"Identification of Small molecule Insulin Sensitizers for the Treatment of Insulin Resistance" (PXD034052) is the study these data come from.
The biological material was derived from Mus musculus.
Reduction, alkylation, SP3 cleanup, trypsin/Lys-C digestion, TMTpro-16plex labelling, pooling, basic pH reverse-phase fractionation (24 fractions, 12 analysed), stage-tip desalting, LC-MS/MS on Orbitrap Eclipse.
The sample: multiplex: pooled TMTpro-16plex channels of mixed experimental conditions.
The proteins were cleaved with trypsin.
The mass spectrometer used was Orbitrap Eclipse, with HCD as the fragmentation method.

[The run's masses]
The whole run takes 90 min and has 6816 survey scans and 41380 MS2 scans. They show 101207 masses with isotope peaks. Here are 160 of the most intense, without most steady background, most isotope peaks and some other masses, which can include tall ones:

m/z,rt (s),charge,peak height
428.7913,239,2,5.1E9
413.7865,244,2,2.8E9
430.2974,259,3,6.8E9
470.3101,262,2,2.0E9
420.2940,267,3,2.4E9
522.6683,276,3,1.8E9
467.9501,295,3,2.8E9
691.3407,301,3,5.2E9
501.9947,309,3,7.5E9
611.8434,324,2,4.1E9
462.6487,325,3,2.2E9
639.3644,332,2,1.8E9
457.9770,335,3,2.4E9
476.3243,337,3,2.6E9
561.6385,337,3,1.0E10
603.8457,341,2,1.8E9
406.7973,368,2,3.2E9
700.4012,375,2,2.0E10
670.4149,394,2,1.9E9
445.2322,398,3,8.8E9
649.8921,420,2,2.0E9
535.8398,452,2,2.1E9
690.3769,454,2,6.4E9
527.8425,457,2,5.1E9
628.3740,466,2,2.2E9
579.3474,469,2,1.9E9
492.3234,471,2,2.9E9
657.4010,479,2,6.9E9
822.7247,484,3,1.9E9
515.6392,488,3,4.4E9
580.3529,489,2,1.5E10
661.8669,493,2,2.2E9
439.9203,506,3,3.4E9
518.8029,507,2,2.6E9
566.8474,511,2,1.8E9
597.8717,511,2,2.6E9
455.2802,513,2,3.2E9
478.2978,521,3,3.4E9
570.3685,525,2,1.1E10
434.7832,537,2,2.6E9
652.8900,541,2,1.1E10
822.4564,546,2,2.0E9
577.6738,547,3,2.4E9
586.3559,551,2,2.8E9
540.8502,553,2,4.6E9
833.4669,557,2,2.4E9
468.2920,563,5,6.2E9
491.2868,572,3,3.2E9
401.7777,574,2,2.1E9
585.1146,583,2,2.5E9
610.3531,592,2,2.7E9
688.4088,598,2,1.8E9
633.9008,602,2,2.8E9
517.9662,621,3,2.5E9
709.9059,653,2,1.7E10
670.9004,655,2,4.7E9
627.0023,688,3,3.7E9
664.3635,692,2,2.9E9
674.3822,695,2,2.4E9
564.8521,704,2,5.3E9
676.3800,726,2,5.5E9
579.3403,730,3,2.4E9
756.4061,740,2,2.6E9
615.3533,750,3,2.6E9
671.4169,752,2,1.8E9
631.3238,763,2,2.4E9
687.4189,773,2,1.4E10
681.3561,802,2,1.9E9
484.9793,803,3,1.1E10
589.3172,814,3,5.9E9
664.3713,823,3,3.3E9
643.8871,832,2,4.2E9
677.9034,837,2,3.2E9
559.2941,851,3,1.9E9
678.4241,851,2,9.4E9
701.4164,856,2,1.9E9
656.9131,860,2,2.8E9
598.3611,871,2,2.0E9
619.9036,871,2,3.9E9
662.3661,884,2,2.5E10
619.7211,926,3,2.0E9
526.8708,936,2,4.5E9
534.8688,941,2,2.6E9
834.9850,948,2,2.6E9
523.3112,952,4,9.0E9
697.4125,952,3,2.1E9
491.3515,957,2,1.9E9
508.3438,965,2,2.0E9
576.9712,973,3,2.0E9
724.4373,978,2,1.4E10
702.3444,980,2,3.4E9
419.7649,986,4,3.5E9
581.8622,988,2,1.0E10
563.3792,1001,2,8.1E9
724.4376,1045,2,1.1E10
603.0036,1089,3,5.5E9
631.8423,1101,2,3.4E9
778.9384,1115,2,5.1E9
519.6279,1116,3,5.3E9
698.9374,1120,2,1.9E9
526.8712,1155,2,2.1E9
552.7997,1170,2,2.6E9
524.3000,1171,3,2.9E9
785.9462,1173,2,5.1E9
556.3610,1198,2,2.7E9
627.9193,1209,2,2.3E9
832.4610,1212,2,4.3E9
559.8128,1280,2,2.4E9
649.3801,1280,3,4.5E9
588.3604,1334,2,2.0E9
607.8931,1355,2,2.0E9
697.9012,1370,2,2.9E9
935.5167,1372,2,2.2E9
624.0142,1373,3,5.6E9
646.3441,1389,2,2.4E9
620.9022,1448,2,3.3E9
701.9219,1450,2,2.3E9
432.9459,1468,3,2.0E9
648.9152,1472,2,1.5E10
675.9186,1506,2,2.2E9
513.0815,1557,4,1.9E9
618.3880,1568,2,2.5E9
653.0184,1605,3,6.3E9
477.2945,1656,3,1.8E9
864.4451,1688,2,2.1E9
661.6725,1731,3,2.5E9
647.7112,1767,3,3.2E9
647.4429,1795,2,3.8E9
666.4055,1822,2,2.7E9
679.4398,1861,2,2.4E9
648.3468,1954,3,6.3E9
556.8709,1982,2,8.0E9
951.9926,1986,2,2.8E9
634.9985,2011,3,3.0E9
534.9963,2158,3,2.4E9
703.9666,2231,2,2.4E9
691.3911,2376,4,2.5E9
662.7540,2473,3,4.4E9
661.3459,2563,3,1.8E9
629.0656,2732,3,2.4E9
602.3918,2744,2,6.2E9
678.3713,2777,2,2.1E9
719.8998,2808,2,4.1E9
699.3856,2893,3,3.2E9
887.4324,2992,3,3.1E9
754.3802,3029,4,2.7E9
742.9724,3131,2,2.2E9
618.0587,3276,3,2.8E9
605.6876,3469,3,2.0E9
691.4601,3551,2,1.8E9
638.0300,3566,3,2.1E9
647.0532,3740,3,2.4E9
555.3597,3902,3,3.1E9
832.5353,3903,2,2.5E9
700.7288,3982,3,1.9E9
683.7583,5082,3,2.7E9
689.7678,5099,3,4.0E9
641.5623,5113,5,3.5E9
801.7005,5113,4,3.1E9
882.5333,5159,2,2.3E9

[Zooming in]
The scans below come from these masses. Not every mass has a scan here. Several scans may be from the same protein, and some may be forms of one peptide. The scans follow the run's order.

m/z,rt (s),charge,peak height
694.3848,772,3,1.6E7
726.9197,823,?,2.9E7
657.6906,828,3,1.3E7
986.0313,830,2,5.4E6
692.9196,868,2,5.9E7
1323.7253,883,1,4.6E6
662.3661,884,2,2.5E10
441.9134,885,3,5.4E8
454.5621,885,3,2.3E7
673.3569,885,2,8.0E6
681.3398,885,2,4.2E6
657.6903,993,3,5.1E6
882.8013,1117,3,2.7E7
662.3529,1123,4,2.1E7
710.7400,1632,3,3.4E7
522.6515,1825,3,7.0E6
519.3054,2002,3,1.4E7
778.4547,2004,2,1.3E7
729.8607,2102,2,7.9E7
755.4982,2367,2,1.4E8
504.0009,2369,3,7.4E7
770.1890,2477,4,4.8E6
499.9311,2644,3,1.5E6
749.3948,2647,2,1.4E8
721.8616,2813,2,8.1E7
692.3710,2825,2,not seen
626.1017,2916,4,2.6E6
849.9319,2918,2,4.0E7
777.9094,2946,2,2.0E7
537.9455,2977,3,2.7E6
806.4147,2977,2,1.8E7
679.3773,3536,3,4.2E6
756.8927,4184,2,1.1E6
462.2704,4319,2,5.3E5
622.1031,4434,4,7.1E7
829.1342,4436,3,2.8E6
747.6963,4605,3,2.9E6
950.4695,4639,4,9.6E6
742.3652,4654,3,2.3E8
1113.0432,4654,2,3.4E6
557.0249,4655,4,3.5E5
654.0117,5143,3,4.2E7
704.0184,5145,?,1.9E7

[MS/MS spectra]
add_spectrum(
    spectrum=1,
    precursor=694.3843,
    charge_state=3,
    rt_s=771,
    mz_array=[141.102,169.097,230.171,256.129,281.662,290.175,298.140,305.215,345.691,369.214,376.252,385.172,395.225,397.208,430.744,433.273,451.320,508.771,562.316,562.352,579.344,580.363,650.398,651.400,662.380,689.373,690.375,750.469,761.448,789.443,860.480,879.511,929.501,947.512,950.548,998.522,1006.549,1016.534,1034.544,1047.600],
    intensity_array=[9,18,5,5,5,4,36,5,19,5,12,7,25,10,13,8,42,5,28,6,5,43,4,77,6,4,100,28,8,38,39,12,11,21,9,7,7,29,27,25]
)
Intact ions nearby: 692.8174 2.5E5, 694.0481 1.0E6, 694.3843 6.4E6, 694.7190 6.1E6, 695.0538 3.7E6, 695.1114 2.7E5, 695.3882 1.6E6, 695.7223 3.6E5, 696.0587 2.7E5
Labelled peaks:
451.320,y1
580.363,y2
651.400,y3
750.469,y4
879.511,y5
950.548,y6
1047.600,y7
376.252,b1
433.273,b2
562.316,b3
690.375,b4
789.443,b5
860.480,b6
947.512,b7
1034.544,b8
562.352,y2-H2O
929.501,b7-H2O
1016.534,b8-H2O
662.380,a4
761.448,a5
1006.549,a8
141.102,int. PA-CO
169.097,int. PA
256.129,int. SPA
298.140,int. PAE
385.172,int. SPAE
397.208,int. PAEV
305.215,tag ion
First choice: (+304.21)-AGEQVASSPAEVAEK(+304.21)
Estimated probability: 99%

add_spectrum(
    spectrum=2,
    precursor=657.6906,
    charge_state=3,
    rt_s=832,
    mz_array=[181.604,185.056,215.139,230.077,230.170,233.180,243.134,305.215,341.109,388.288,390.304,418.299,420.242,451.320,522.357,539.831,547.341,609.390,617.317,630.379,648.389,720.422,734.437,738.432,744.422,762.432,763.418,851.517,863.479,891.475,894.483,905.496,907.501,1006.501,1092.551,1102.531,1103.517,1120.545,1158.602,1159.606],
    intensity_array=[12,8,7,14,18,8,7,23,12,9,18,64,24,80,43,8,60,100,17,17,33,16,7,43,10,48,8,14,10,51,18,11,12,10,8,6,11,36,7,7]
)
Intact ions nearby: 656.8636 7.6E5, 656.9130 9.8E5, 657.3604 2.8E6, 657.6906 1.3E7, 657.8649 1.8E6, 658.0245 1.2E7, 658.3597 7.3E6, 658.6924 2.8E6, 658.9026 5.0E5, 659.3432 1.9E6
Labelled peaks:
451.320,y1
522.357,y2
609.390,y3
738.432,y4
851.517,y5
418.299,b1
547.341,b2
648.389,b3
762.432,b4
891.475,b5
1006.501,b6
1120.545,b7
720.422,y4-H2O
630.379,b3-H2O
744.422,b4-H2O
1102.531,b7-H2O
1103.517,b7-NH3
390.304,a1
734.437,a4
863.479,a5
1092.551,a7
215.139,int. LE-CO
230.077,int. N(+0.98)N
243.134,int. LE
305.215,tag ion
First choice: (+304.21)-IETNEN(+0.98)NLESAK(+304.21)
Estimated probability: 85%
Other contenders: (+304.21)-IETNENN(+0.98)LESAK(+304.21) 10%

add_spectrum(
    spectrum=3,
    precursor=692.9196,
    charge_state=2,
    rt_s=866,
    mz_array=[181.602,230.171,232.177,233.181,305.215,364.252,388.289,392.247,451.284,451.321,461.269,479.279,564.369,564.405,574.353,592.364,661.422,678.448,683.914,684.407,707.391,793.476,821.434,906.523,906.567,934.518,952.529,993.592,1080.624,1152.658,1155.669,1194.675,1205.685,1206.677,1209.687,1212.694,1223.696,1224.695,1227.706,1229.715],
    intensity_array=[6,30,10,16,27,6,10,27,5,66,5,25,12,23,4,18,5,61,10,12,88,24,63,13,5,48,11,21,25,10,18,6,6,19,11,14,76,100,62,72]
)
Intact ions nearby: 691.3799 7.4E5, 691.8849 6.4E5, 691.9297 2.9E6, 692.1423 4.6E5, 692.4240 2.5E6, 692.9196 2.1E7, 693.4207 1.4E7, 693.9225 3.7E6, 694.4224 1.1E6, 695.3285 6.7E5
Labelled peaks:
451.321,y1
564.405,y2
678.448,y3
793.476,y4
906.567,y5
993.592,y6
392.247,b1
479.279,b2
592.364,b3
707.391,b4
821.434,b5
934.518,b6
661.422,y3-NH3
461.269,b2-H2O
574.353,b3-H2O
364.252,a1
451.284,a2
564.369,a3
906.523,a6
683.914,precursor-H2O^2+
684.407,precursor-NH3^2+
305.215,tag ion
First choice: (+304.21)-SSLDNLK(+304.21)
Estimated probability: 99%

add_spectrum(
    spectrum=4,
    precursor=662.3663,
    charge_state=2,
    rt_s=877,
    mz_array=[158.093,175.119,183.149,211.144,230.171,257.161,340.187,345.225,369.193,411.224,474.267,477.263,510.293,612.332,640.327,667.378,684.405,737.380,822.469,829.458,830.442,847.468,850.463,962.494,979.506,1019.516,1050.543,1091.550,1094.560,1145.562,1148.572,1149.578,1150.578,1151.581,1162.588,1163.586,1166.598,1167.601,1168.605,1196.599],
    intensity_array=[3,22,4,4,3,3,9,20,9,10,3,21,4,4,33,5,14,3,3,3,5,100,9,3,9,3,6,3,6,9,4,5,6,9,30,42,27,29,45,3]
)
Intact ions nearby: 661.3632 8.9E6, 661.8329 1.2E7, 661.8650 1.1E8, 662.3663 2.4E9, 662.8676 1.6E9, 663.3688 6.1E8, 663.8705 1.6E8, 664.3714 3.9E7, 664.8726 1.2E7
Labelled peaks:
175.119,y1
345.225,y3
474.267,y4
684.405,y6
847.468,y7
962.494,y8
477.263,b2
640.327,b3
737.380,b4
850.463,b5
979.506,b6
1050.543,b7
158.093,y1-NH3
257.161,y2-NH3
667.378,y6-NH3
829.458,y7-H2O
830.442,y7-NH3
612.332,a3
822.469,a5
183.149,int. PL-CO
211.144,int. PL
340.187,int. PLE
411.224,int. PLEA
510.293,int. PLEAV
First choice: (+304.21)-GDYPLEAVR
Estimated probability: 99%

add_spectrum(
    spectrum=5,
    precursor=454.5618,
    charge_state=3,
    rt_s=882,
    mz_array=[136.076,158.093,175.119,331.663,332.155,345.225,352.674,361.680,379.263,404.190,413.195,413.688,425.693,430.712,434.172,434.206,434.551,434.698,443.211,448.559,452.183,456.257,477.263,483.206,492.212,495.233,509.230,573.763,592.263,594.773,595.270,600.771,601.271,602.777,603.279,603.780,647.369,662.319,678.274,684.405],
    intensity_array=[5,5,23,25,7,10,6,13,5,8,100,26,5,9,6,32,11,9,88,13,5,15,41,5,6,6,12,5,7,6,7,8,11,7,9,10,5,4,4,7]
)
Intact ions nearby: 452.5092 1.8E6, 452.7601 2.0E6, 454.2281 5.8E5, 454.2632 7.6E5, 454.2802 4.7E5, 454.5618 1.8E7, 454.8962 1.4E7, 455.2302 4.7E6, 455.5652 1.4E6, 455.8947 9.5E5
Compared with scan 4, this peptide measures about 37.95 Da heavier. Shared peaks include scan 4's b2, y1 and y3.
Labelled peaks:
175.119,y1
345.225,y3
361.680,y6^2+
443.211,y7^2+
477.263,b2
158.093,y1-NH3
352.674,y6-H2O^2+
434.206,y7-H2O^2+
434.698,y7-NH3^2+
492.212,y8-NH3^2+
448.559,precursor-H2O^3+
136.076,imm(Y)
First choice: (+304.21)-GDYPLEAVR plus a calcium ion in place of two protons (+37.947 Da), site not determined
Estimated probability: 90%

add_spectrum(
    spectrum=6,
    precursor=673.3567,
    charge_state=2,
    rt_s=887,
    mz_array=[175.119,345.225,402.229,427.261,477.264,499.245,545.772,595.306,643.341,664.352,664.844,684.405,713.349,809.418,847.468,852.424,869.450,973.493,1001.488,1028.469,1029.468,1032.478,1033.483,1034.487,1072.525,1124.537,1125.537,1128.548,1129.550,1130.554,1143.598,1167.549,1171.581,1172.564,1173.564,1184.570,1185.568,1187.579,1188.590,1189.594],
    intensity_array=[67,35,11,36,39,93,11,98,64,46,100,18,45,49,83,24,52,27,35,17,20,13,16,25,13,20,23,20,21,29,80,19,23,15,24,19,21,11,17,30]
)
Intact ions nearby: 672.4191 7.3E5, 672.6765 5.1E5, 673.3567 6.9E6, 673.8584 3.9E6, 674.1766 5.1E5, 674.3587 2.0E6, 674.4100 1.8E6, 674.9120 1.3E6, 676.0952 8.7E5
Relative to scan 4, this peptide measures about 21.98 Da heavier. The peaks in common include scan 4's y1, y3, y6 and y7. Moved by the same mass: scan 4's b2 to 499.245, b6 to 1001.488, b7 to 1072.525.
Labelled peaks:
175.119,y1
345.225,y3
684.405,y6
847.468,y7
499.245,b2
1001.488,b6
1072.525,b7
973.493,a6
664.352,precursor-H2O^2+
664.844,precursor-NH3^2+
First choice: (+304.21)-GDYPLEAVR with a sodium ion in place of a proton (+21.982 Da); the site is not settled
Estimated probability: 90%

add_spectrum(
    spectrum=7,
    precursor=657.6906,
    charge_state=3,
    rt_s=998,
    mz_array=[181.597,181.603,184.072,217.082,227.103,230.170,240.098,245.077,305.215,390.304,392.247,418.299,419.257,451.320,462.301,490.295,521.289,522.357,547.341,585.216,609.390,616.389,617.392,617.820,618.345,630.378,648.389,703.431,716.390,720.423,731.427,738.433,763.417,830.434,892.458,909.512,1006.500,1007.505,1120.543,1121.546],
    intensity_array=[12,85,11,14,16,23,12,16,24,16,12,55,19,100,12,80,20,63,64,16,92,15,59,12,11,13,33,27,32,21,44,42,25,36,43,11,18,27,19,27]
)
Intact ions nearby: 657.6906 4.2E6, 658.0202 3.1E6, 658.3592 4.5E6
The same precursor as scan 2, but 3 min later. A modification may sit on another residue here, which would move the fragments between the two sites. Recurring here: that scan's b2, b3, b6, b7, y1, y2, y3 and y4.
Labelled peaks:
451.320,y1
522.357,y2
609.390,y3
738.433,y4
418.299,b1
547.341,b2
648.389,b3
763.417,b4
892.458,b5
1006.500,b6
1120.543,b7
720.423,y4-H2O
630.378,b3-H2O
390.304,a1
217.082,int. TN(+0.98)
245.077,int. N(+0.98)E
305.215,tag ion
First choice: (+304.21)-IETN(+0.98)ENNLESAK(+304.21)
Estimated probability: 99%

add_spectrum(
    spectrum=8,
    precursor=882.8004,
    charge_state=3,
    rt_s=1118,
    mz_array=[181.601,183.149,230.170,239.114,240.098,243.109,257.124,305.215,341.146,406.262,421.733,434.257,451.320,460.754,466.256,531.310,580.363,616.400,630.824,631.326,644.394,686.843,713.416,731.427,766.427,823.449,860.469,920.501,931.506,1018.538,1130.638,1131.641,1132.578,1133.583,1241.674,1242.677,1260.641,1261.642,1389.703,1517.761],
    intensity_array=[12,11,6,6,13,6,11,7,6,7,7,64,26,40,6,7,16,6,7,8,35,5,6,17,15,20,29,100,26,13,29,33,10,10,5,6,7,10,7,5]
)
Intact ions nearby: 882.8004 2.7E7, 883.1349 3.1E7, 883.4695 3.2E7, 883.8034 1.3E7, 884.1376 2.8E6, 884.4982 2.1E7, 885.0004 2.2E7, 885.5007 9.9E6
Labelled peaks:
451.320,y1
580.363,y2
766.427,y4
823.449,y5
920.501,y6
460.754,y6^2+
1130.638,y8
434.257,b1
531.310,b2
644.394,b3
731.427,b4
860.469,b5
931.506,b6
1018.538,b7
1132.578,b8
1260.641,b9
1241.674,y9-NH3
713.416,b4-H2O
406.262,a1
616.400,a3
243.109,int. NQ
257.124,int. QQ
341.146,int. PGGE
305.215,tag ion
1131.641,y8 iso1
1133.583,b8 iso1
1242.677,y9-NH3 iso1
1261.642,b9 iso1
First choice: (+304.21)-EPLSEASNQQQPLPGGEEK(+304.21)
Estimated probability: 99%

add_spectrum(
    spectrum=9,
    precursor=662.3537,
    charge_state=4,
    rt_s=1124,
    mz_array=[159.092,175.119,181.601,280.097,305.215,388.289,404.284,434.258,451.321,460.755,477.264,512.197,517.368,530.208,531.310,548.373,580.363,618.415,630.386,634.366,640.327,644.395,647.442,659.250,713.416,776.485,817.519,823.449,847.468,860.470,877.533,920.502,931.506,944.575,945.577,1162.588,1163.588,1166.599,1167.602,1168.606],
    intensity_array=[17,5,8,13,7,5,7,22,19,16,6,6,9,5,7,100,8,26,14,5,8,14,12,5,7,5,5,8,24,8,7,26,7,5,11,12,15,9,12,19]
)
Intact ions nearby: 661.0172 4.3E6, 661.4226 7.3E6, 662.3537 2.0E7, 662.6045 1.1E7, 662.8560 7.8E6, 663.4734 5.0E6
The same neutral mass as scan 8, in a different charge state and at about the same time. Shared peaks include that scan's b3, b5, b6, y1, y2, y5, y6 and y6^2+.
Labelled peaks:
451.321,y1
580.363,y2
823.449,y5
920.502,y6
460.755,y6^2+
434.258,b1
531.310,b2
644.395,b3
860.470,b5
931.506,b6
713.416,b4-H2O
305.215,tag ion
First choice: (+304.21)-EPLSEASNQQQPLPGGEEK(+304.21)
Estimated probability: 99%

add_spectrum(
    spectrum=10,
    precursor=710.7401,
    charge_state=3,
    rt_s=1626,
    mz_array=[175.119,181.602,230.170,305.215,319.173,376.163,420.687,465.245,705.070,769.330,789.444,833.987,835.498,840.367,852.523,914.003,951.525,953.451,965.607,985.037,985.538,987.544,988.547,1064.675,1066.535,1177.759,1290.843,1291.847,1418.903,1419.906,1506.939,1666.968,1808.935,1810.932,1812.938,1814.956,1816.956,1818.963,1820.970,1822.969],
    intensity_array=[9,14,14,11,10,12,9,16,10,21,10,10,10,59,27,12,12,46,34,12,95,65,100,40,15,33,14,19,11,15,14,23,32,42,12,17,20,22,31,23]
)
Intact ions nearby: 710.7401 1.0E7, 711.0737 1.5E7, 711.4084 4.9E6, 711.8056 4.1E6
Labelled peaks:
175.119,y1
319.173,y3
852.523,y5
965.607,y6
1064.675,y7
1177.759,y8
1290.843,y9
1418.903,y11
465.245,b1
769.330,b4
840.367,b5
953.451,b6
1066.535,b7
835.498,y5-NH3
705.070,precursor-NH3^3+
305.215,tag ion
1291.847,y9 iso1
1419.906,y11 iso1
First choice: (+304.21)-C(+57.02)C(+57.02)SGAIIVLTK(+304.21)SGR
Estimated probability: 99%

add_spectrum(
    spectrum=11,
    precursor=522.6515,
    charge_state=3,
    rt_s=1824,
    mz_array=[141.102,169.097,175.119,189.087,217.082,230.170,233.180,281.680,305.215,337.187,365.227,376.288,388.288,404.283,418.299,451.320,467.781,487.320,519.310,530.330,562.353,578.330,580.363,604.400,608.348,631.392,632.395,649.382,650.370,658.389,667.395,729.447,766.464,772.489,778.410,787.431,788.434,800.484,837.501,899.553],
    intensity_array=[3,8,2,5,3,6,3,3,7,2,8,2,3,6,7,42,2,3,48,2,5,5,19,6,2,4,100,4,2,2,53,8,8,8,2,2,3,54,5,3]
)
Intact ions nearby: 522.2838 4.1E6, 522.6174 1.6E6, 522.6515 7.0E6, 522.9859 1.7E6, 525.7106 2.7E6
Labelled peaks:
451.320,y1
580.363,y2
667.395,y3
766.464,y4
837.501,y5
467.781,y6^2+
404.283,b1
519.310,b2
632.395,b3
729.447,b4
800.484,b5
899.553,b6
562.353,y2-H2O
281.680,y2-H2O^2+
649.382,y3-H2O
650.370,y3-NH3
376.288,a1
604.400,a3
772.489,a5
141.102,int. PA-CO
169.097,int. PA
189.087,int. SE-CO
217.082,int. SE
305.215,tag ion
First choice: (+304.21)-VDLPAVSEK(+304.21)
Estimated probability: 99%

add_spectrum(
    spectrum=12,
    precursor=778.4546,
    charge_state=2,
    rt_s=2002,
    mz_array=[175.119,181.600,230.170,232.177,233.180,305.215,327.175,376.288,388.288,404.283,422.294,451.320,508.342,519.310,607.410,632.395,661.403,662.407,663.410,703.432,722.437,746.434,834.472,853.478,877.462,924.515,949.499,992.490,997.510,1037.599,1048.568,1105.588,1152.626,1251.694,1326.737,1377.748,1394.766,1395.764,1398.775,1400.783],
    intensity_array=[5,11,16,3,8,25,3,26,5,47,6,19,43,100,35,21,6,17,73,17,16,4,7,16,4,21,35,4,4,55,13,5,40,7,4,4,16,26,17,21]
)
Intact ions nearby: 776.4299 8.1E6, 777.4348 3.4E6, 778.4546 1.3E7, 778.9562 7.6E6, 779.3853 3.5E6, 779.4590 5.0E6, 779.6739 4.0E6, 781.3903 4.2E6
Labelled peaks:
451.320,y1
508.342,y2
607.410,y3
722.437,y4
853.478,y5
924.515,y6
1037.599,y7
1152.626,y8
404.283,b1
519.310,b2
632.395,b3
703.432,b4
834.472,b5
949.499,b6
1048.568,b7
1105.588,b8
376.288,a1
305.215,tag ion
First choice: (+304.21)-VN(+0.98)LAMDVGK(+304.21)
Estimated probability: 99%

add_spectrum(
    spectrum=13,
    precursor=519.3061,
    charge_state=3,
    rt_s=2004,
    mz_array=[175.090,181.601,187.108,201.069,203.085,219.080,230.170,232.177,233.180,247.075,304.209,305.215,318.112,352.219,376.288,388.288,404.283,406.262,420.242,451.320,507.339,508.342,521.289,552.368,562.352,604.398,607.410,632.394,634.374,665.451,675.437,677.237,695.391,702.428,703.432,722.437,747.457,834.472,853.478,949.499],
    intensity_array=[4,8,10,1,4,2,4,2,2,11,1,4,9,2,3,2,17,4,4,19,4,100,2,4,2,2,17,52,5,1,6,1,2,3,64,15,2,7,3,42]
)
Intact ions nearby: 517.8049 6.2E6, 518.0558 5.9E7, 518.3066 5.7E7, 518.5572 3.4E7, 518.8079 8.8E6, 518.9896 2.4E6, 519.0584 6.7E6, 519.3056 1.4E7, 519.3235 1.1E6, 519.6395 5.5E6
Same neutral mass as scan 12, at another charge and at about the same time. Shared peaks include that scan's b4, b5, b6, y1, y2, y3, y4 and y5.
Labelled peaks:
451.320,y1
508.342,y2
607.410,y3
304.209,y3^2+
722.437,y4
853.478,y5
404.283,b1
632.394,b3
703.432,b4
834.472,b5
949.499,b6
376.288,a1
604.398,a3
675.437,a4
175.090,int. AM-CO
203.085,int. AM
219.080,int. MD-CO
247.075,int. MD
318.112,int. AMD
305.215,tag ion
First choice: (+304.21)-VN(+0.98)LAMDVGK(+304.21)
Estimated probability: 95%

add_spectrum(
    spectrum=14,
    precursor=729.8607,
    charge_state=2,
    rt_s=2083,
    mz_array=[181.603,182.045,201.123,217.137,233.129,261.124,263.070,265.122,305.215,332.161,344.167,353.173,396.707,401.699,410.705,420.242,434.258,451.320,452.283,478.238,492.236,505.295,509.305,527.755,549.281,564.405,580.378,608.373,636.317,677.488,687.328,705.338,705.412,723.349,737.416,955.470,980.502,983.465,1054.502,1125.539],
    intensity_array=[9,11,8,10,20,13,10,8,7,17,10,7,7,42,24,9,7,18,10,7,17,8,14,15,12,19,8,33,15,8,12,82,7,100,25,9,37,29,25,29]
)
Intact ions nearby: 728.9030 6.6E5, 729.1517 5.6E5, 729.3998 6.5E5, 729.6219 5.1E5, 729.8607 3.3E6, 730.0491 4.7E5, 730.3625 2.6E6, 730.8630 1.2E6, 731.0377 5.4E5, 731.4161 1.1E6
Labelled peaks:
265.122,y2
452.283,b1
509.305,b2
608.373,b3
737.416,b4
980.502,b6
201.123,y2-CH4SO
580.378,a3
305.215,tag ion
First choice: (+304.21)-FGVEQDVDM(+15.99)V
Estimated probability: 99%

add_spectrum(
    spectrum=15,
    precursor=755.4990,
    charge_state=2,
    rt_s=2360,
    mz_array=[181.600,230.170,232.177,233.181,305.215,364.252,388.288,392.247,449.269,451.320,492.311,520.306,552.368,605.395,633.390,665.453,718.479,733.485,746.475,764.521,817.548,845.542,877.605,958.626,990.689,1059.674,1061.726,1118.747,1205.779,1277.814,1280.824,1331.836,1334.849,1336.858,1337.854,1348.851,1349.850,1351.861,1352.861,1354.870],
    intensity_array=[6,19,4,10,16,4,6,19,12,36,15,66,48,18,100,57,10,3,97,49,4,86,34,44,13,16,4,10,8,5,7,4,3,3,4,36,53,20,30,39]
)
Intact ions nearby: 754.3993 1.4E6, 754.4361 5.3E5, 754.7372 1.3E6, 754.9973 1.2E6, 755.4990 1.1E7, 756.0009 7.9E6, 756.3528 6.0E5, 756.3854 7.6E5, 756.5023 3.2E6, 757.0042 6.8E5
Labelled peaks:
451.320,y1
552.368,y2
665.453,y3
764.521,y4
877.605,y5
990.689,y6
1061.726,y7
1118.747,y8
392.247,b1
449.269,b2
520.306,b3
633.390,b4
746.475,b5
845.542,b6
958.626,b7
1059.674,b8
364.252,a1
492.311,a3
605.395,a4
718.479,a5
817.548,a6
305.215,tag ion
First choice: (+304.21)-SGAIIVLTK(+304.21)
Estimated probability: 99%

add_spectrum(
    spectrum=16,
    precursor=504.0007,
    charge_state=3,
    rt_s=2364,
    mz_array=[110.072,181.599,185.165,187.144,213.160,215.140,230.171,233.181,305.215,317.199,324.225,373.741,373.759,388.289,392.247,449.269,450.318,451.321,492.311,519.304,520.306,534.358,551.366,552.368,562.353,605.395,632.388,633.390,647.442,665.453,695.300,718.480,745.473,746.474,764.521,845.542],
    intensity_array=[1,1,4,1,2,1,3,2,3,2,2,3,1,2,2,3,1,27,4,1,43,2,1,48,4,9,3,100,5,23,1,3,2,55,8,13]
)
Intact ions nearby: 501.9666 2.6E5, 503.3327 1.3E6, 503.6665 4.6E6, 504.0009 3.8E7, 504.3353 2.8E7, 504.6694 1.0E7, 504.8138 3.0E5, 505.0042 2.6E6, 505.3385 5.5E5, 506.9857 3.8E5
Same neutral mass as scan 15, in a different charge state and at about the same time. The peaks in common include scan 15's b3, b4, b5, b6, y1, y2, y3 and y4.
Labelled peaks:
451.321,y1
552.368,y2
665.453,y3
764.521,y4
392.247,b1
449.269,b2
520.306,b3
633.390,b4
746.474,b5
845.542,b6
534.358,y2-H2O
647.442,y3-H2O
324.225,y3-H2O^2+
373.759,y4-H2O^2+
551.366,y8-NH3^2+
492.311,a3
605.395,a4
718.480,a5
185.165,int. IV-CO
187.144,int. LT-CO
213.160,int. IV
215.140,int. LT
305.215,tag ion
First choice: (+304.21)-SGAIIVLTK(+304.21)
Estimated probability: 99%

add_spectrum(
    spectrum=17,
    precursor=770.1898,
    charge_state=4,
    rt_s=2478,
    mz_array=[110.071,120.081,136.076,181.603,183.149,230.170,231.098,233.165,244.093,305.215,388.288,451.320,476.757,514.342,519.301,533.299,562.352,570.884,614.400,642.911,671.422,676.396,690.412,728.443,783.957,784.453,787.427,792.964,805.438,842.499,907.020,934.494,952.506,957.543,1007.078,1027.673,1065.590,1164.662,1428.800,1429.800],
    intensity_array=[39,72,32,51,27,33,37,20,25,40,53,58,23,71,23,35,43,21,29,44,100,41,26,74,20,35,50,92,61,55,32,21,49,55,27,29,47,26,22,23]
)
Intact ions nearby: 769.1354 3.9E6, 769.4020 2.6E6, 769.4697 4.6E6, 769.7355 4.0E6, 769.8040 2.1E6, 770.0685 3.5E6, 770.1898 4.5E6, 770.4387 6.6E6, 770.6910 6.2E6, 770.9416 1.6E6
Labelled peaks:
451.320,y1
1027.673,y4
514.342,y4^2+
570.884,y5^2+
614.400,y6^2+
642.911,y7^2+
671.422,y8^2+
728.443,y9^2+
792.964,y10^2+
842.499,y11^2+
907.020,y12^2+
957.543,y13^2+
1007.078,y14^2+
562.352,b2
690.412,b4
805.438,b5
952.506,b6
476.757,b6^2+
1065.590,b7
533.299,b7^2+
1164.662,b8
783.957,y10-H2O^2+
784.453,y10-NH3^2+
787.427,b5-H2O
934.494,b6-H2O
231.098,int. TE
244.093,int. EN
676.396,int. K(+304.21)GAD
120.081,imm(F)
305.215,tag ion
First choice: EK(+304.21)GADFLVTEVENGGSLGSK(+304.21)K(+304.21)
Estimated probability: 99%

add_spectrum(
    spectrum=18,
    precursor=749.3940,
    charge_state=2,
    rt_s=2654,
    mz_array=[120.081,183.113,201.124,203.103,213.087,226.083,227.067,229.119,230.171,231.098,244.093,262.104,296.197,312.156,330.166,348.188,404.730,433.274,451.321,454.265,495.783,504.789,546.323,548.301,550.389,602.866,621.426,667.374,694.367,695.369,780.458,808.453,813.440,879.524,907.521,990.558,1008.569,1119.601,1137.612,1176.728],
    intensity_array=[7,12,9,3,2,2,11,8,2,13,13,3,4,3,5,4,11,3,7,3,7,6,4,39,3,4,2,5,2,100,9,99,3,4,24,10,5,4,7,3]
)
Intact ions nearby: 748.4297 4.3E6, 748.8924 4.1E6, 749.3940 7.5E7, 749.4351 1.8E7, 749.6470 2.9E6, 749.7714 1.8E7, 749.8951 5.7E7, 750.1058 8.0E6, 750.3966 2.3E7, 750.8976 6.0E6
Labelled peaks:
262.104,y2
433.274,b2
548.301,b3
695.369,b4
808.453,b5
907.521,b6
1008.569,b7
1137.612,b8
244.093,y2-H2O
990.558,b7-H2O
1119.601,b8-H2O
667.374,a4
780.458,a5
879.524,a6
183.113,int. VT-H2O
201.124,int. VT
203.103,int. TE-CO
213.087,int. TE-H2O
229.119,int. EV
231.098,int. TE
312.156,int. VTE-H2O
330.166,int. VTE
120.081,imm(F)
First choice: (+304.21)-GADFLVTEVEN
Estimated probability: 99%

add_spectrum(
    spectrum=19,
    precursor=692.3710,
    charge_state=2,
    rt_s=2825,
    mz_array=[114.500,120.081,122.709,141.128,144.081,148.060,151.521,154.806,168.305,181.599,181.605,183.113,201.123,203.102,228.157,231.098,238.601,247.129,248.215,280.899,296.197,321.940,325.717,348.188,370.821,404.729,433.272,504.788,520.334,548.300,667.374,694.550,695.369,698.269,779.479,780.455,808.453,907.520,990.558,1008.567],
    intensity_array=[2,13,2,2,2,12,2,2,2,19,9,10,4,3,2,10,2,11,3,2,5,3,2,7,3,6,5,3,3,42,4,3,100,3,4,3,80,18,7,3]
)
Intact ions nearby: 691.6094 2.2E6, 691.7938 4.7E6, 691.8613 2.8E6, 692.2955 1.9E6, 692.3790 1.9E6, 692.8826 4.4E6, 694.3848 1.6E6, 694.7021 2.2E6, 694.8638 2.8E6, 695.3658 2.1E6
Against scan 18, this peptide measures about 114.05 Da lighter. Recurring here: scan 18's b2, b3, b4, b5, b6 and b7. Moved by the same mass: that scan's y2 to 148.060 (y1 here).
Labelled peaks:
148.060,y1
247.129,y2
433.272,b2
548.300,b3
695.369,b4
808.453,b5
907.520,b6
1008.567,b7
990.558,b7-H2O
667.374,a4
780.455,a5
183.113,int. VT-H2O
201.123,int. VT
203.102,int. TE-CO
231.098,int. TE
120.081,imm(F)
First choice: (+304.21)-GADFLVTEVE
Estimated probability: 99%

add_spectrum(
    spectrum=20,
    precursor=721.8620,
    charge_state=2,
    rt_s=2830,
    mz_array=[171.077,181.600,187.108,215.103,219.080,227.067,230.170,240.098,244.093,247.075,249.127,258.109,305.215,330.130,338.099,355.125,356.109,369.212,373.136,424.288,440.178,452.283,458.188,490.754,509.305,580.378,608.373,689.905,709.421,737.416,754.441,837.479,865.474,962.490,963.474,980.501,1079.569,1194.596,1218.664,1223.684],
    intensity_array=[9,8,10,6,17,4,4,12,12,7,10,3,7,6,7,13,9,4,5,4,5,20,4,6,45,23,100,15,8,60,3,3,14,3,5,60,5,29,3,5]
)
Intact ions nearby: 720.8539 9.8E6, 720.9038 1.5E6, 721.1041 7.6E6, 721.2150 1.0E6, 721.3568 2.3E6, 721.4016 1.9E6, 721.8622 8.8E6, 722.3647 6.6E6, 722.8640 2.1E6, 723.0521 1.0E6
Against scan 14, the neutral mass is about 16.00 Da lighter. Shared peaks include scan 14's b1, b2, b3, b4 and b6. Shifted by that mass: scan 14's y2 to 249.127.
Labelled peaks:
249.127,y2
452.283,b1
509.305,b2
608.373,b3
737.416,b4
865.474,b5
980.501,b6
1079.569,b7
1194.596,b8
962.490,b6-H2O
963.474,b6-NH3
424.288,a1
580.378,a3
709.421,a4
837.479,a5
187.108,int. DV-CO
215.103,int. DV
219.080,int. DM-CO
240.098,int. EQ-H2O
244.093,int. QD
247.075,int. DM
258.109,int. EQ
330.130,int. DVD
355.125,int. EQD-H2O
373.136,int. EQD
458.188,int. QDVD
305.215,tag ion
First choice: (+304.21)-FGVEQDVDMV
Estimated probability: 99%

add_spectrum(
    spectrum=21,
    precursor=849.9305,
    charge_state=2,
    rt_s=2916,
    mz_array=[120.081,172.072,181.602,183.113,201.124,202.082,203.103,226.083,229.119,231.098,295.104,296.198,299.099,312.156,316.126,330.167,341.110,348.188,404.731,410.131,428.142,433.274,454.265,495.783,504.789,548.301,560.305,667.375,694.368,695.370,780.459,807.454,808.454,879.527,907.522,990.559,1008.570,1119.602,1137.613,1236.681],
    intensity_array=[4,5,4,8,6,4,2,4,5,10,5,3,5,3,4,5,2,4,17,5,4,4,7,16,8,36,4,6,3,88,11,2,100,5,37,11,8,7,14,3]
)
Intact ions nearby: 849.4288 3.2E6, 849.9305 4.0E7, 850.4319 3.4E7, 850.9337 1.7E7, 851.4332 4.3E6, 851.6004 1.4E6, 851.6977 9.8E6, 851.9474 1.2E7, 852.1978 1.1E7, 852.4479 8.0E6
Compared with scan 18, the neutral mass is about 201.07 Da heavier. The peaks in common include that scan's b2, b3, b4, b5, b6, b7 and b8.
Labelled peaks:
433.274,b2
548.301,b3
695.370,b4
808.454,b5
907.522,b6
1008.570,b7
1137.613,b8
1236.681,b9
202.082,y3-H2O
316.126,y4-H2O
990.559,b7-H2O
1119.602,b8-H2O
667.375,a4
780.459,a5
879.527,a6
172.072,int. NG
183.113,int. VT-H2O
201.124,int. VT
203.103,int. TE-CO
229.119,int. EV
231.098,int. TE
312.156,int. VTE-H2O
330.167,int. VTE
120.081,imm(F)
First choice: (+304.21)-GADFLVTEVENGGS
Estimated probability: 99%

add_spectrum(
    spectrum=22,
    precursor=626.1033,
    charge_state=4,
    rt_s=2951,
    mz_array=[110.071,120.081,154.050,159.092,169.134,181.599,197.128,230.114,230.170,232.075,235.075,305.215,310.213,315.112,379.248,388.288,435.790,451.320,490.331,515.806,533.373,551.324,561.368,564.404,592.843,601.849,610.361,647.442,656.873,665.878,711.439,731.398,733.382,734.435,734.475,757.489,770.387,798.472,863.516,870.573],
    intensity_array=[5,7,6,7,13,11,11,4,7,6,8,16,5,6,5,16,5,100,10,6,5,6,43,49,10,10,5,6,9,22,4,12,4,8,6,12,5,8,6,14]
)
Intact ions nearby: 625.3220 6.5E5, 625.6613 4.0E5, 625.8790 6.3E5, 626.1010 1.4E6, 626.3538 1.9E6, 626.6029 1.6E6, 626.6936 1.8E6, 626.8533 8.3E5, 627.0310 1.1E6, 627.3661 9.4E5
Labelled peaks:
451.320,y1
564.404,y2
711.439,y3
798.472,y4
561.368,b3
757.489,b5
379.248,b5^2+
870.573,b6
435.790,b6^2+
515.806,b7^2+
551.324,b8^2+
601.849,b9^2+
665.878,b10^2+
731.398,b11^2+
647.442,y3-CH4SO
734.475,y4-CH4SO
863.516,y5-CH4SO
592.843,b9-H2O^2+
656.873,b10-H2O^2+
533.373,a3
169.134,int. PV-CO
197.128,int. PV
230.114,int. TQ
232.075,int. C(+57.02)A
235.075,int. SM(+15.99)
310.213,int. PVI
490.331,int. GK(+304.21)
305.215,tag ion
First choice: AGK(+304.21)PVIC(+57.02)ATQMLESM(+15.99)IK(+304.21)
Estimated probability: 99%

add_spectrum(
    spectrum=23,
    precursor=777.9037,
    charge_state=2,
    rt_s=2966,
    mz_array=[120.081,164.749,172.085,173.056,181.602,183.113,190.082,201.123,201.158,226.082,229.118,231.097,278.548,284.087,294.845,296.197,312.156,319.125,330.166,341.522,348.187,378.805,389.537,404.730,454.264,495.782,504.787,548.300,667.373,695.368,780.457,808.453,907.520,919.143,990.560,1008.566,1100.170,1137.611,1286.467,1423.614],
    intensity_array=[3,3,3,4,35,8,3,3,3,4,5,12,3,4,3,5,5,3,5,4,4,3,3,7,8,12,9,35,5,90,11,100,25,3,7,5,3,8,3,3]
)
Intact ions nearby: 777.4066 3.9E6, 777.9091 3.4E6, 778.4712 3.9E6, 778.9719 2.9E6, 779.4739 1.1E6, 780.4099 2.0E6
Compared with scan 18, the neutral mass is about 57.02 Da heavier. Shared peaks include that scan's b3, b4, b5, b6, b7 and b8. Moved by the same mass: that scan's y2 to 319.125 (y3 here).
Labelled peaks:
190.082,y2
319.125,y3
548.300,b3
695.368,b4
808.453,b5
907.520,b6
1008.566,b7
1137.611,b8
173.056,y2-NH3
990.560,b7-H2O
667.373,a4
780.457,a5
183.113,int. VT-H2O
201.123,int. VT
229.118,int. EV
231.097,int. TE
312.156,int. VTE-H2O
330.166,int. VTE
120.081,imm(F)
First choice: (+304.21)-GADFLVTEVENG
Estimated probability: 99%

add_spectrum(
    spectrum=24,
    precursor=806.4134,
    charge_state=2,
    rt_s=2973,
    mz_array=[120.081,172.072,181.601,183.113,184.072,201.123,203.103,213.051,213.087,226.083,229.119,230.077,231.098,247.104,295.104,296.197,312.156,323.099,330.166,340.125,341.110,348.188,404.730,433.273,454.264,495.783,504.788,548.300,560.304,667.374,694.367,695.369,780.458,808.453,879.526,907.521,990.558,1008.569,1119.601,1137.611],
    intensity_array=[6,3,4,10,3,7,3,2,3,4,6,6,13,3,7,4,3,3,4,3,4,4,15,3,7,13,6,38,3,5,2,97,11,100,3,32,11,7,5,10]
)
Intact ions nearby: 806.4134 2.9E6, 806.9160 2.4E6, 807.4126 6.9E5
Relative to scan 23, the neutral mass is about 57.02 Da heavier. Shared peaks include that scan's b3, b4, b5, b6, b7 and b8. Shifted by that mass: scan 23's y2 to 247.104 (y3 here).
Labelled peaks:
247.104,y3
433.273,b2
548.300,b3
695.369,b4
808.453,b5
907.521,b6
1008.569,b7
1137.611,b8
230.077,y3-NH3
990.558,b7-H2O
1119.601,b8-H2O
667.374,a4
780.458,a5
879.526,a6
172.072,int. NG
183.113,int. VT-H2O
201.123,int. VT
203.103,int. TE-CO
213.087,int. TE-H2O
229.119,int. EV
231.098,int. TE
312.156,int. VTE-H2O
330.166,int. VTE
120.081,imm(F)
First choice: (+304.21)-GADFLVTEVENGG
Estimated probability: 99%

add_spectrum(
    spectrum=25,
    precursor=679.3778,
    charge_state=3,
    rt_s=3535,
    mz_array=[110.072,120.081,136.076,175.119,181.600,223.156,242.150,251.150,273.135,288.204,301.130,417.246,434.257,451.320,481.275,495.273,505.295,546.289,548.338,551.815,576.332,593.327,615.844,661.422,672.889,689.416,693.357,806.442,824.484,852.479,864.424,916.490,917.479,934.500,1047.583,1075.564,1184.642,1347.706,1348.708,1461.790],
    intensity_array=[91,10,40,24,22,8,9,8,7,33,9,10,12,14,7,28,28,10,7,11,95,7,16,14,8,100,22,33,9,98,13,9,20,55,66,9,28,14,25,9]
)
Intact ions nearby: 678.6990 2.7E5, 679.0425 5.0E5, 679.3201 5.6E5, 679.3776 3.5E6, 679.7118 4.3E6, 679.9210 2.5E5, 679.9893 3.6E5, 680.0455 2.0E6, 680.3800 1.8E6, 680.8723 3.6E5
Labelled peaks:
175.119,y1
288.204,y2
417.246,y3
546.289,y4
693.357,y5
806.442,y6
934.500,y7
1047.583,y8
1184.642,y9
1347.706,y10
434.257,b1
505.295,b2
576.332,b3
689.416,b4
852.479,b5
495.273,b6^2+
551.815,b7^2+
615.844,b8^2+
916.490,y7-H2O
917.479,y7-NH3
548.338,a3
661.422,a4
824.484,a5
223.156,int. HL-CO
242.150,int. LQ
251.150,int. HL
273.135,int. YH-CO
301.130,int. YH
110.072,imm(H)
120.081,imm(F)
136.076,imm(Y)
First choice: (+304.21)-EAAIYHLQLFEELR
Estimated probability: 99%

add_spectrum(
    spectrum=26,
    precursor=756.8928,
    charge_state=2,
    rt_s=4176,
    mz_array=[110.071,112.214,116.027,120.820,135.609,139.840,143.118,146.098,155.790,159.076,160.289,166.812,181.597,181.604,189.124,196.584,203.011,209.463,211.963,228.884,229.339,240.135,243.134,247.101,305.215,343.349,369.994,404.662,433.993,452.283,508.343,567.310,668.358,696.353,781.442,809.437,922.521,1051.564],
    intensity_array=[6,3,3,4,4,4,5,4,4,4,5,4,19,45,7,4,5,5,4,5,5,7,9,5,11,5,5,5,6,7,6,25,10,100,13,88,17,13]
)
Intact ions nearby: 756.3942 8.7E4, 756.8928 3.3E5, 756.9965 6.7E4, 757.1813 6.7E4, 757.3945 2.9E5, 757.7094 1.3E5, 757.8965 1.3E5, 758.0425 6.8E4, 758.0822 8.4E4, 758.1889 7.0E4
Labelled peaks:
189.124,y2
452.283,b1
567.310,b2
696.353,b3
809.437,b4
922.521,b5
1051.564,b6
668.358,a3
781.442,a4
159.076,int. AS
243.134,int. EI
305.215,tag ion
First choice: (+304.21)-FDEILEASDGI
Estimated probability: 99%

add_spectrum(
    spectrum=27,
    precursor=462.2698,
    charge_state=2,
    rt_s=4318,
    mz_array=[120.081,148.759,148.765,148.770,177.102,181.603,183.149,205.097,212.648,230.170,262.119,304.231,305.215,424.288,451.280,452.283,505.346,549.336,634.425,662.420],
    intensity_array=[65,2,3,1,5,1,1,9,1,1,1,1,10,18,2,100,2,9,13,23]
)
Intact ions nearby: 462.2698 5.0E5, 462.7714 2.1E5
Labelled peaks: none
First choice: unassigned

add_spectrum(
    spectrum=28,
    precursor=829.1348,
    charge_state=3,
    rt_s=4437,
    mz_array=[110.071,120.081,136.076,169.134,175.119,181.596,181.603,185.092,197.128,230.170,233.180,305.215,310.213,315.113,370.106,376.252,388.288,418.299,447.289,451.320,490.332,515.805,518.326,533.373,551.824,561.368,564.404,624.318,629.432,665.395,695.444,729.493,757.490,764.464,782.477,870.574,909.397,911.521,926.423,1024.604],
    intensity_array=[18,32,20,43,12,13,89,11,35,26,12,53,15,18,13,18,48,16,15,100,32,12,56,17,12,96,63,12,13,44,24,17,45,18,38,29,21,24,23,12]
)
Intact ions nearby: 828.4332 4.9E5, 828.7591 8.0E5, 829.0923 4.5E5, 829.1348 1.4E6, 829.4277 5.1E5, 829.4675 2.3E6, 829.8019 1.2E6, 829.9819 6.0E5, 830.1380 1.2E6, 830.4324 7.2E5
Relative to scan 22, the neutral mass is about 16.00 Da lighter. Shared peaks include that scan's b3, b5, b6, b7^2+, y1 and y2. Moved by the same mass: that scan's y3 to 695.444, y4 to 782.477.
Labelled peaks:
451.320,y1
564.404,y2
695.444,y3
782.477,y4
911.521,y5
1024.604,y6
561.368,b3
757.490,b5
870.574,b6
515.805,b7^2+
764.464,y4-H2O
533.373,a3
729.493,a5
310.213,int. PVI
629.432,int. K(+304.21)PV
305.215,tag ion
First choice: AGK(+304.21)PVIC(+57.02)ATQMLESMIK(+304.21)
Estimated probability: 99%

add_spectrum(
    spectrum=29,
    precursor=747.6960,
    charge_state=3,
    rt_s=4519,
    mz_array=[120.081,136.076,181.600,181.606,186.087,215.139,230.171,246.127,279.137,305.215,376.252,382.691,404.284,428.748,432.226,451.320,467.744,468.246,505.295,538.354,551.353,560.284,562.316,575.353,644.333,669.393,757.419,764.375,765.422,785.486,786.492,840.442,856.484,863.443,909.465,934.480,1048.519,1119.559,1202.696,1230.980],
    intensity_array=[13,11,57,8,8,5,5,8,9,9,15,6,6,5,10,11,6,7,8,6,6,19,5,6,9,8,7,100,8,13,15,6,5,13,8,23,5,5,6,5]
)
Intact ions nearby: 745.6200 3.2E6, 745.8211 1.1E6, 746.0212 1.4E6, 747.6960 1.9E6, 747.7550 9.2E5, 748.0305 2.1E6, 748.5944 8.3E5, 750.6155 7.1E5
Labelled peaks:
279.137,y2
376.252,b1
505.295,b2
562.316,b3
764.375,b5
863.443,b6
934.480,b7
1048.519,b8
1119.559,b9
215.139,y2-CH4SO
305.215,tag ion
First choice: (+304.21)-AEGSDVANAVLDGADC(+57.02)IM(+15.99)L
Estimated probability: 99%

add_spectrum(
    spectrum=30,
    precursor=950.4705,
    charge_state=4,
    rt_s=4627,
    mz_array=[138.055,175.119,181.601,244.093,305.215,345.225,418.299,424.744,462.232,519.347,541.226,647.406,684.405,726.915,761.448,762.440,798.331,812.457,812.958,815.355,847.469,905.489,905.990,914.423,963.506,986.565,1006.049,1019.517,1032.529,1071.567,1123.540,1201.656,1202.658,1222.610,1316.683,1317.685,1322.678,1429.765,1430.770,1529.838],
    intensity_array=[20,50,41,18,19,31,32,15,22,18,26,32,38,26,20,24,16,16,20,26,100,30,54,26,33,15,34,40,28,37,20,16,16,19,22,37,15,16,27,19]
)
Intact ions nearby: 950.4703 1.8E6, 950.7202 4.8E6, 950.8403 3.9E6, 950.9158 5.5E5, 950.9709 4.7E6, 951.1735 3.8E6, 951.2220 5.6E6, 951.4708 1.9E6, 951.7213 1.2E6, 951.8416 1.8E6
Against scan 4, the neutral mass is about 2475.13 Da heavier. The peaks in common include scan 4's y1, y3, y6 and y7.
Labelled peaks:
175.119,y1
345.225,y3
684.405,y6
847.469,y7
1019.517,y9
812.457,y12^2+
905.489,y14^2+
815.355,b9
914.423,b10
541.226,b6-H2O
798.331,b9-NH3
244.093,int. DGA
305.215,tag ion
812.958,y12^2+ iso1
905.990,y14^2+ iso1
First choice: AEGSDVANAVLDGADC(+57.02)IMLSGETAK(+304.21)GDYPLEAVR
Estimated probability: 90%

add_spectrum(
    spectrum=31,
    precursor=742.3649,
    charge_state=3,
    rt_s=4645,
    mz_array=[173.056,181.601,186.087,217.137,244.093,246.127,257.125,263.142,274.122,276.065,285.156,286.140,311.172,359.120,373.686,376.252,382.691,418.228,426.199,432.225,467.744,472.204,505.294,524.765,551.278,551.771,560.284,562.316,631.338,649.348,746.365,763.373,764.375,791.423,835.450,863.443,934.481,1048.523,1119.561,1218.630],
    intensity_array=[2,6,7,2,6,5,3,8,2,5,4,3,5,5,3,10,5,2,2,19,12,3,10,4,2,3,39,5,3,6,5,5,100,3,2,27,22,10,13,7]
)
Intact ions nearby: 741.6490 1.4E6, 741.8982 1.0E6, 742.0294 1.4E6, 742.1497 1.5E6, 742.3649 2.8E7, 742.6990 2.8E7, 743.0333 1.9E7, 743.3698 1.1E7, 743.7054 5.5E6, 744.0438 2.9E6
Compared with scan 29, the neutral mass is about 15.99 Da lighter. Shared peaks include that scan's b1, b2, b3, b5, b6, b7, b8 and b9. Shifted by that mass: scan 29's y2 to 263.142.
Labelled peaks:
263.142,y2
376.252,b1
505.294,b2
562.316,b3
649.348,b4
764.375,b5
863.443,b6
934.481,b7
1048.523,b8
1119.561,b9
1218.630,b10
631.338,b4-H2O
746.365,b5-H2O
835.450,a6
173.056,int. DG
186.087,int. AN
244.093,int. DGA
246.127,int. C(+57.02)I-CO
257.125,int. ANA
274.122,int. C(+57.02)I
276.065,int. DC(+57.02)
285.156,int. VAN
286.140,int. DVA
359.120,int. DGAD
First choice: (+304.21)-AEGSDVANAVLDGADC(+57.02)IML
Estimated probability: 99%

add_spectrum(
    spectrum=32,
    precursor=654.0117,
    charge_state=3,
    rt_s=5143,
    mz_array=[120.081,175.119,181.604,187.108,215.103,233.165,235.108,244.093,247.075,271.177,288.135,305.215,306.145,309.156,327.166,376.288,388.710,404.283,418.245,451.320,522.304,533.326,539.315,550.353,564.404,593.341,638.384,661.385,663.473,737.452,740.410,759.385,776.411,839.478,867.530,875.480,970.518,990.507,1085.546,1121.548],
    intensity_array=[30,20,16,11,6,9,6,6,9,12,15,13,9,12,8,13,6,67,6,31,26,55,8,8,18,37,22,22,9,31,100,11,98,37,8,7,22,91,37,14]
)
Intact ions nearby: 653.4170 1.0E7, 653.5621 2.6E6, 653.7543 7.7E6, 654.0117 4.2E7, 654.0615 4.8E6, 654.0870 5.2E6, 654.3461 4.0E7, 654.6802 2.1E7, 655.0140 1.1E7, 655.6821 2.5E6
Labelled peaks:
175.119,y1
522.304,y4
593.341,y5
740.410,y6
839.478,y7
970.518,y8
1085.546,y9
404.283,b1
533.326,b2
661.385,b3
776.411,b4
875.480,b5
990.507,b6
1121.548,b7
271.177,y2-NH3
418.245,y3-NH3
759.385,b4-NH3
376.288,a1
187.108,int. DV-CO
215.103,int. DV
235.108,int. SF
244.093,int. QD
247.075,int. DM
288.135,int. FAS-H2O
306.145,int. FAS
120.081,imm(F)
305.215,tag ion
First choice: (+304.21)-VEQDVDMVFASFIR
Estimated probability: 99%

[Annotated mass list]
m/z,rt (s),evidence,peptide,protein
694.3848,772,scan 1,(+304.21)-AGEQVASSPAEVAEK(+304.21),Hibadh
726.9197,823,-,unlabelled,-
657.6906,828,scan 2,(+304.21)-IETNEN(+0.98)NLESAK(+304.21) (site uncertain),Ckap4
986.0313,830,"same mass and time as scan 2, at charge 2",(+304.21)-IETNEN(+0.98)NLESAK(+304.21) (site uncertain),Ckap4
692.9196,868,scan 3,(+304.21)-SSLDNLK(+304.21),Ckap4
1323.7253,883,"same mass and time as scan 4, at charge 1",(+304.21)-GDYPLEAVR,Pkm
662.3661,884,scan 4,(+304.21)-GDYPLEAVR,Pkm
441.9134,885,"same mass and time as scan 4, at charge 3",(+304.21)-GDYPLEAVR,Pkm
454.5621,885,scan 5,"(+304.21)-GDYPLEAVR, carrying a calcium ion in place of two protons (+37.947 Da) at an undetermined site",Pkm
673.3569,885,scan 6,(+304.21)-GDYPLEAVR + a sodium ion in place of a proton (+21.982 Da) (site open),Pkm
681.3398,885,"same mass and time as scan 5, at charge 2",(+304.21)-GDYPLEAVR with a calcium ion in place of two protons (+37.947 Da); the site is not settled,Pkm
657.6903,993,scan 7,(+304.21)-IETN(+0.98)ENNLESAK(+304.21),Ckap4
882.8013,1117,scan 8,(+304.21)-EPLSEASNQQQPLPGGEEK(+304.21),Anln
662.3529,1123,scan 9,(+304.21)-EPLSEASNQQQPLPGGEEK(+304.21),Anln
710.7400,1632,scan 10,(+304.21)-C(+57.02)C(+57.02)SGAIIVLTK(+304.21)SGR,Pkm
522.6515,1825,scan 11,(+304.21)-VDLPAVSEK(+304.21),Pkm
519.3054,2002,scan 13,(+304.21)-VN(+0.98)LAMDVGK(+304.21),Pkm
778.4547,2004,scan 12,(+304.21)-VN(+0.98)LAMDVGK(+304.21),Pkm
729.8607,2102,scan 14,(+304.21)-FGVEQDVDM(+15.99)V,Pkm
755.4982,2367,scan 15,(+304.21)-SGAIIVLTK(+304.21),Pkm
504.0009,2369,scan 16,(+304.21)-SGAIIVLTK(+304.21),Pkm
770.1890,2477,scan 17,EK(+304.21)GADFLVTEVENGGSLGSK(+304.21)K(+304.21),Pkm
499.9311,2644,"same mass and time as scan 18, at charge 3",(+304.21)-GADFLVTEVEN,Pkm
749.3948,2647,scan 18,(+304.21)-GADFLVTEVEN,Pkm
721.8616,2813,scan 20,(+304.21)-FGVEQDVDMV,Pkm
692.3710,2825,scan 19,(+304.21)-GADFLVTEVE,Pkm
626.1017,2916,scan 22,AGK(+304.21)PVIC(+57.02)ATQMLESM(+15.99)IK(+304.21),Pkm
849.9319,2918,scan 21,(+304.21)-GADFLVTEVENGGS,Pkm
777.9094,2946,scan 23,(+304.21)-GADFLVTEVENG,Pkm
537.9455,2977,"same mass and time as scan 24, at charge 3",(+304.21)-GADFLVTEVENGG,Pkm
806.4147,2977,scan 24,(+304.21)-GADFLVTEVENGG,Pkm
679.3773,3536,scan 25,(+304.21)-EAAIYHLQLFEELR,Pkm
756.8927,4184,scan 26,(+304.21)-FDEILEASDGI,Pkm
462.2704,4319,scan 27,unlabelled,-
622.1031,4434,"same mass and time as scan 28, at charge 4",AGK(+304.21)PVIC(+57.02)ATQMLESMIK(+304.21),Pkm
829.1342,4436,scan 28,AGK(+304.21)PVIC(+57.02)ATQMLESMIK(+304.21),Pkm
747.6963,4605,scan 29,(+304.21)-AEGSDVANAVLDGADC(+57.02)IM(+15.99)L,Pkm
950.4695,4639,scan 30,AEGSDVANAVLDGADC(+57.02)IMLSGETAK(+304.21)GDYPLEAVR,Pkm
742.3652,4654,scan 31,(+304.21)-AEGSDVANAVLDGADC(+57.02)IML,Pkm
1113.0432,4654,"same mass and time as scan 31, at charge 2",(+304.21)-AEGSDVANAVLDGADC(+57.02)IML,Pkm
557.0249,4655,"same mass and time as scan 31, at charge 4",(+304.21)-AEGSDVANAVLDGADC(+57.02)IML,Pkm
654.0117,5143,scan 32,(+304.21)-VEQDVDMVFASFIR,Pkm
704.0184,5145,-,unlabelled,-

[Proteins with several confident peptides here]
- Scans 2, 3 and 7: 2 peptides of Cytoskeleton-associated protein 4 (Ckap4, Q8BMK4). These scans cover residues 507-513 and 540-551 of its 575 residues.
- Scans 4, 5, 6, 10, 11, 12, 13, 14, 15, 16, 17, 18, 19, 20, 21, 22, 23, 24, 25, 26, 28, 29, 30, 31 and 32: 18 peptides of Pyruvate kinase PKM (Pkm, P52480). These scans cover residues 187-207, 216-224, 231-246, 280-290, 320-336, 343-376, 386-399, 423-436 and 490-498 of its 531 residues.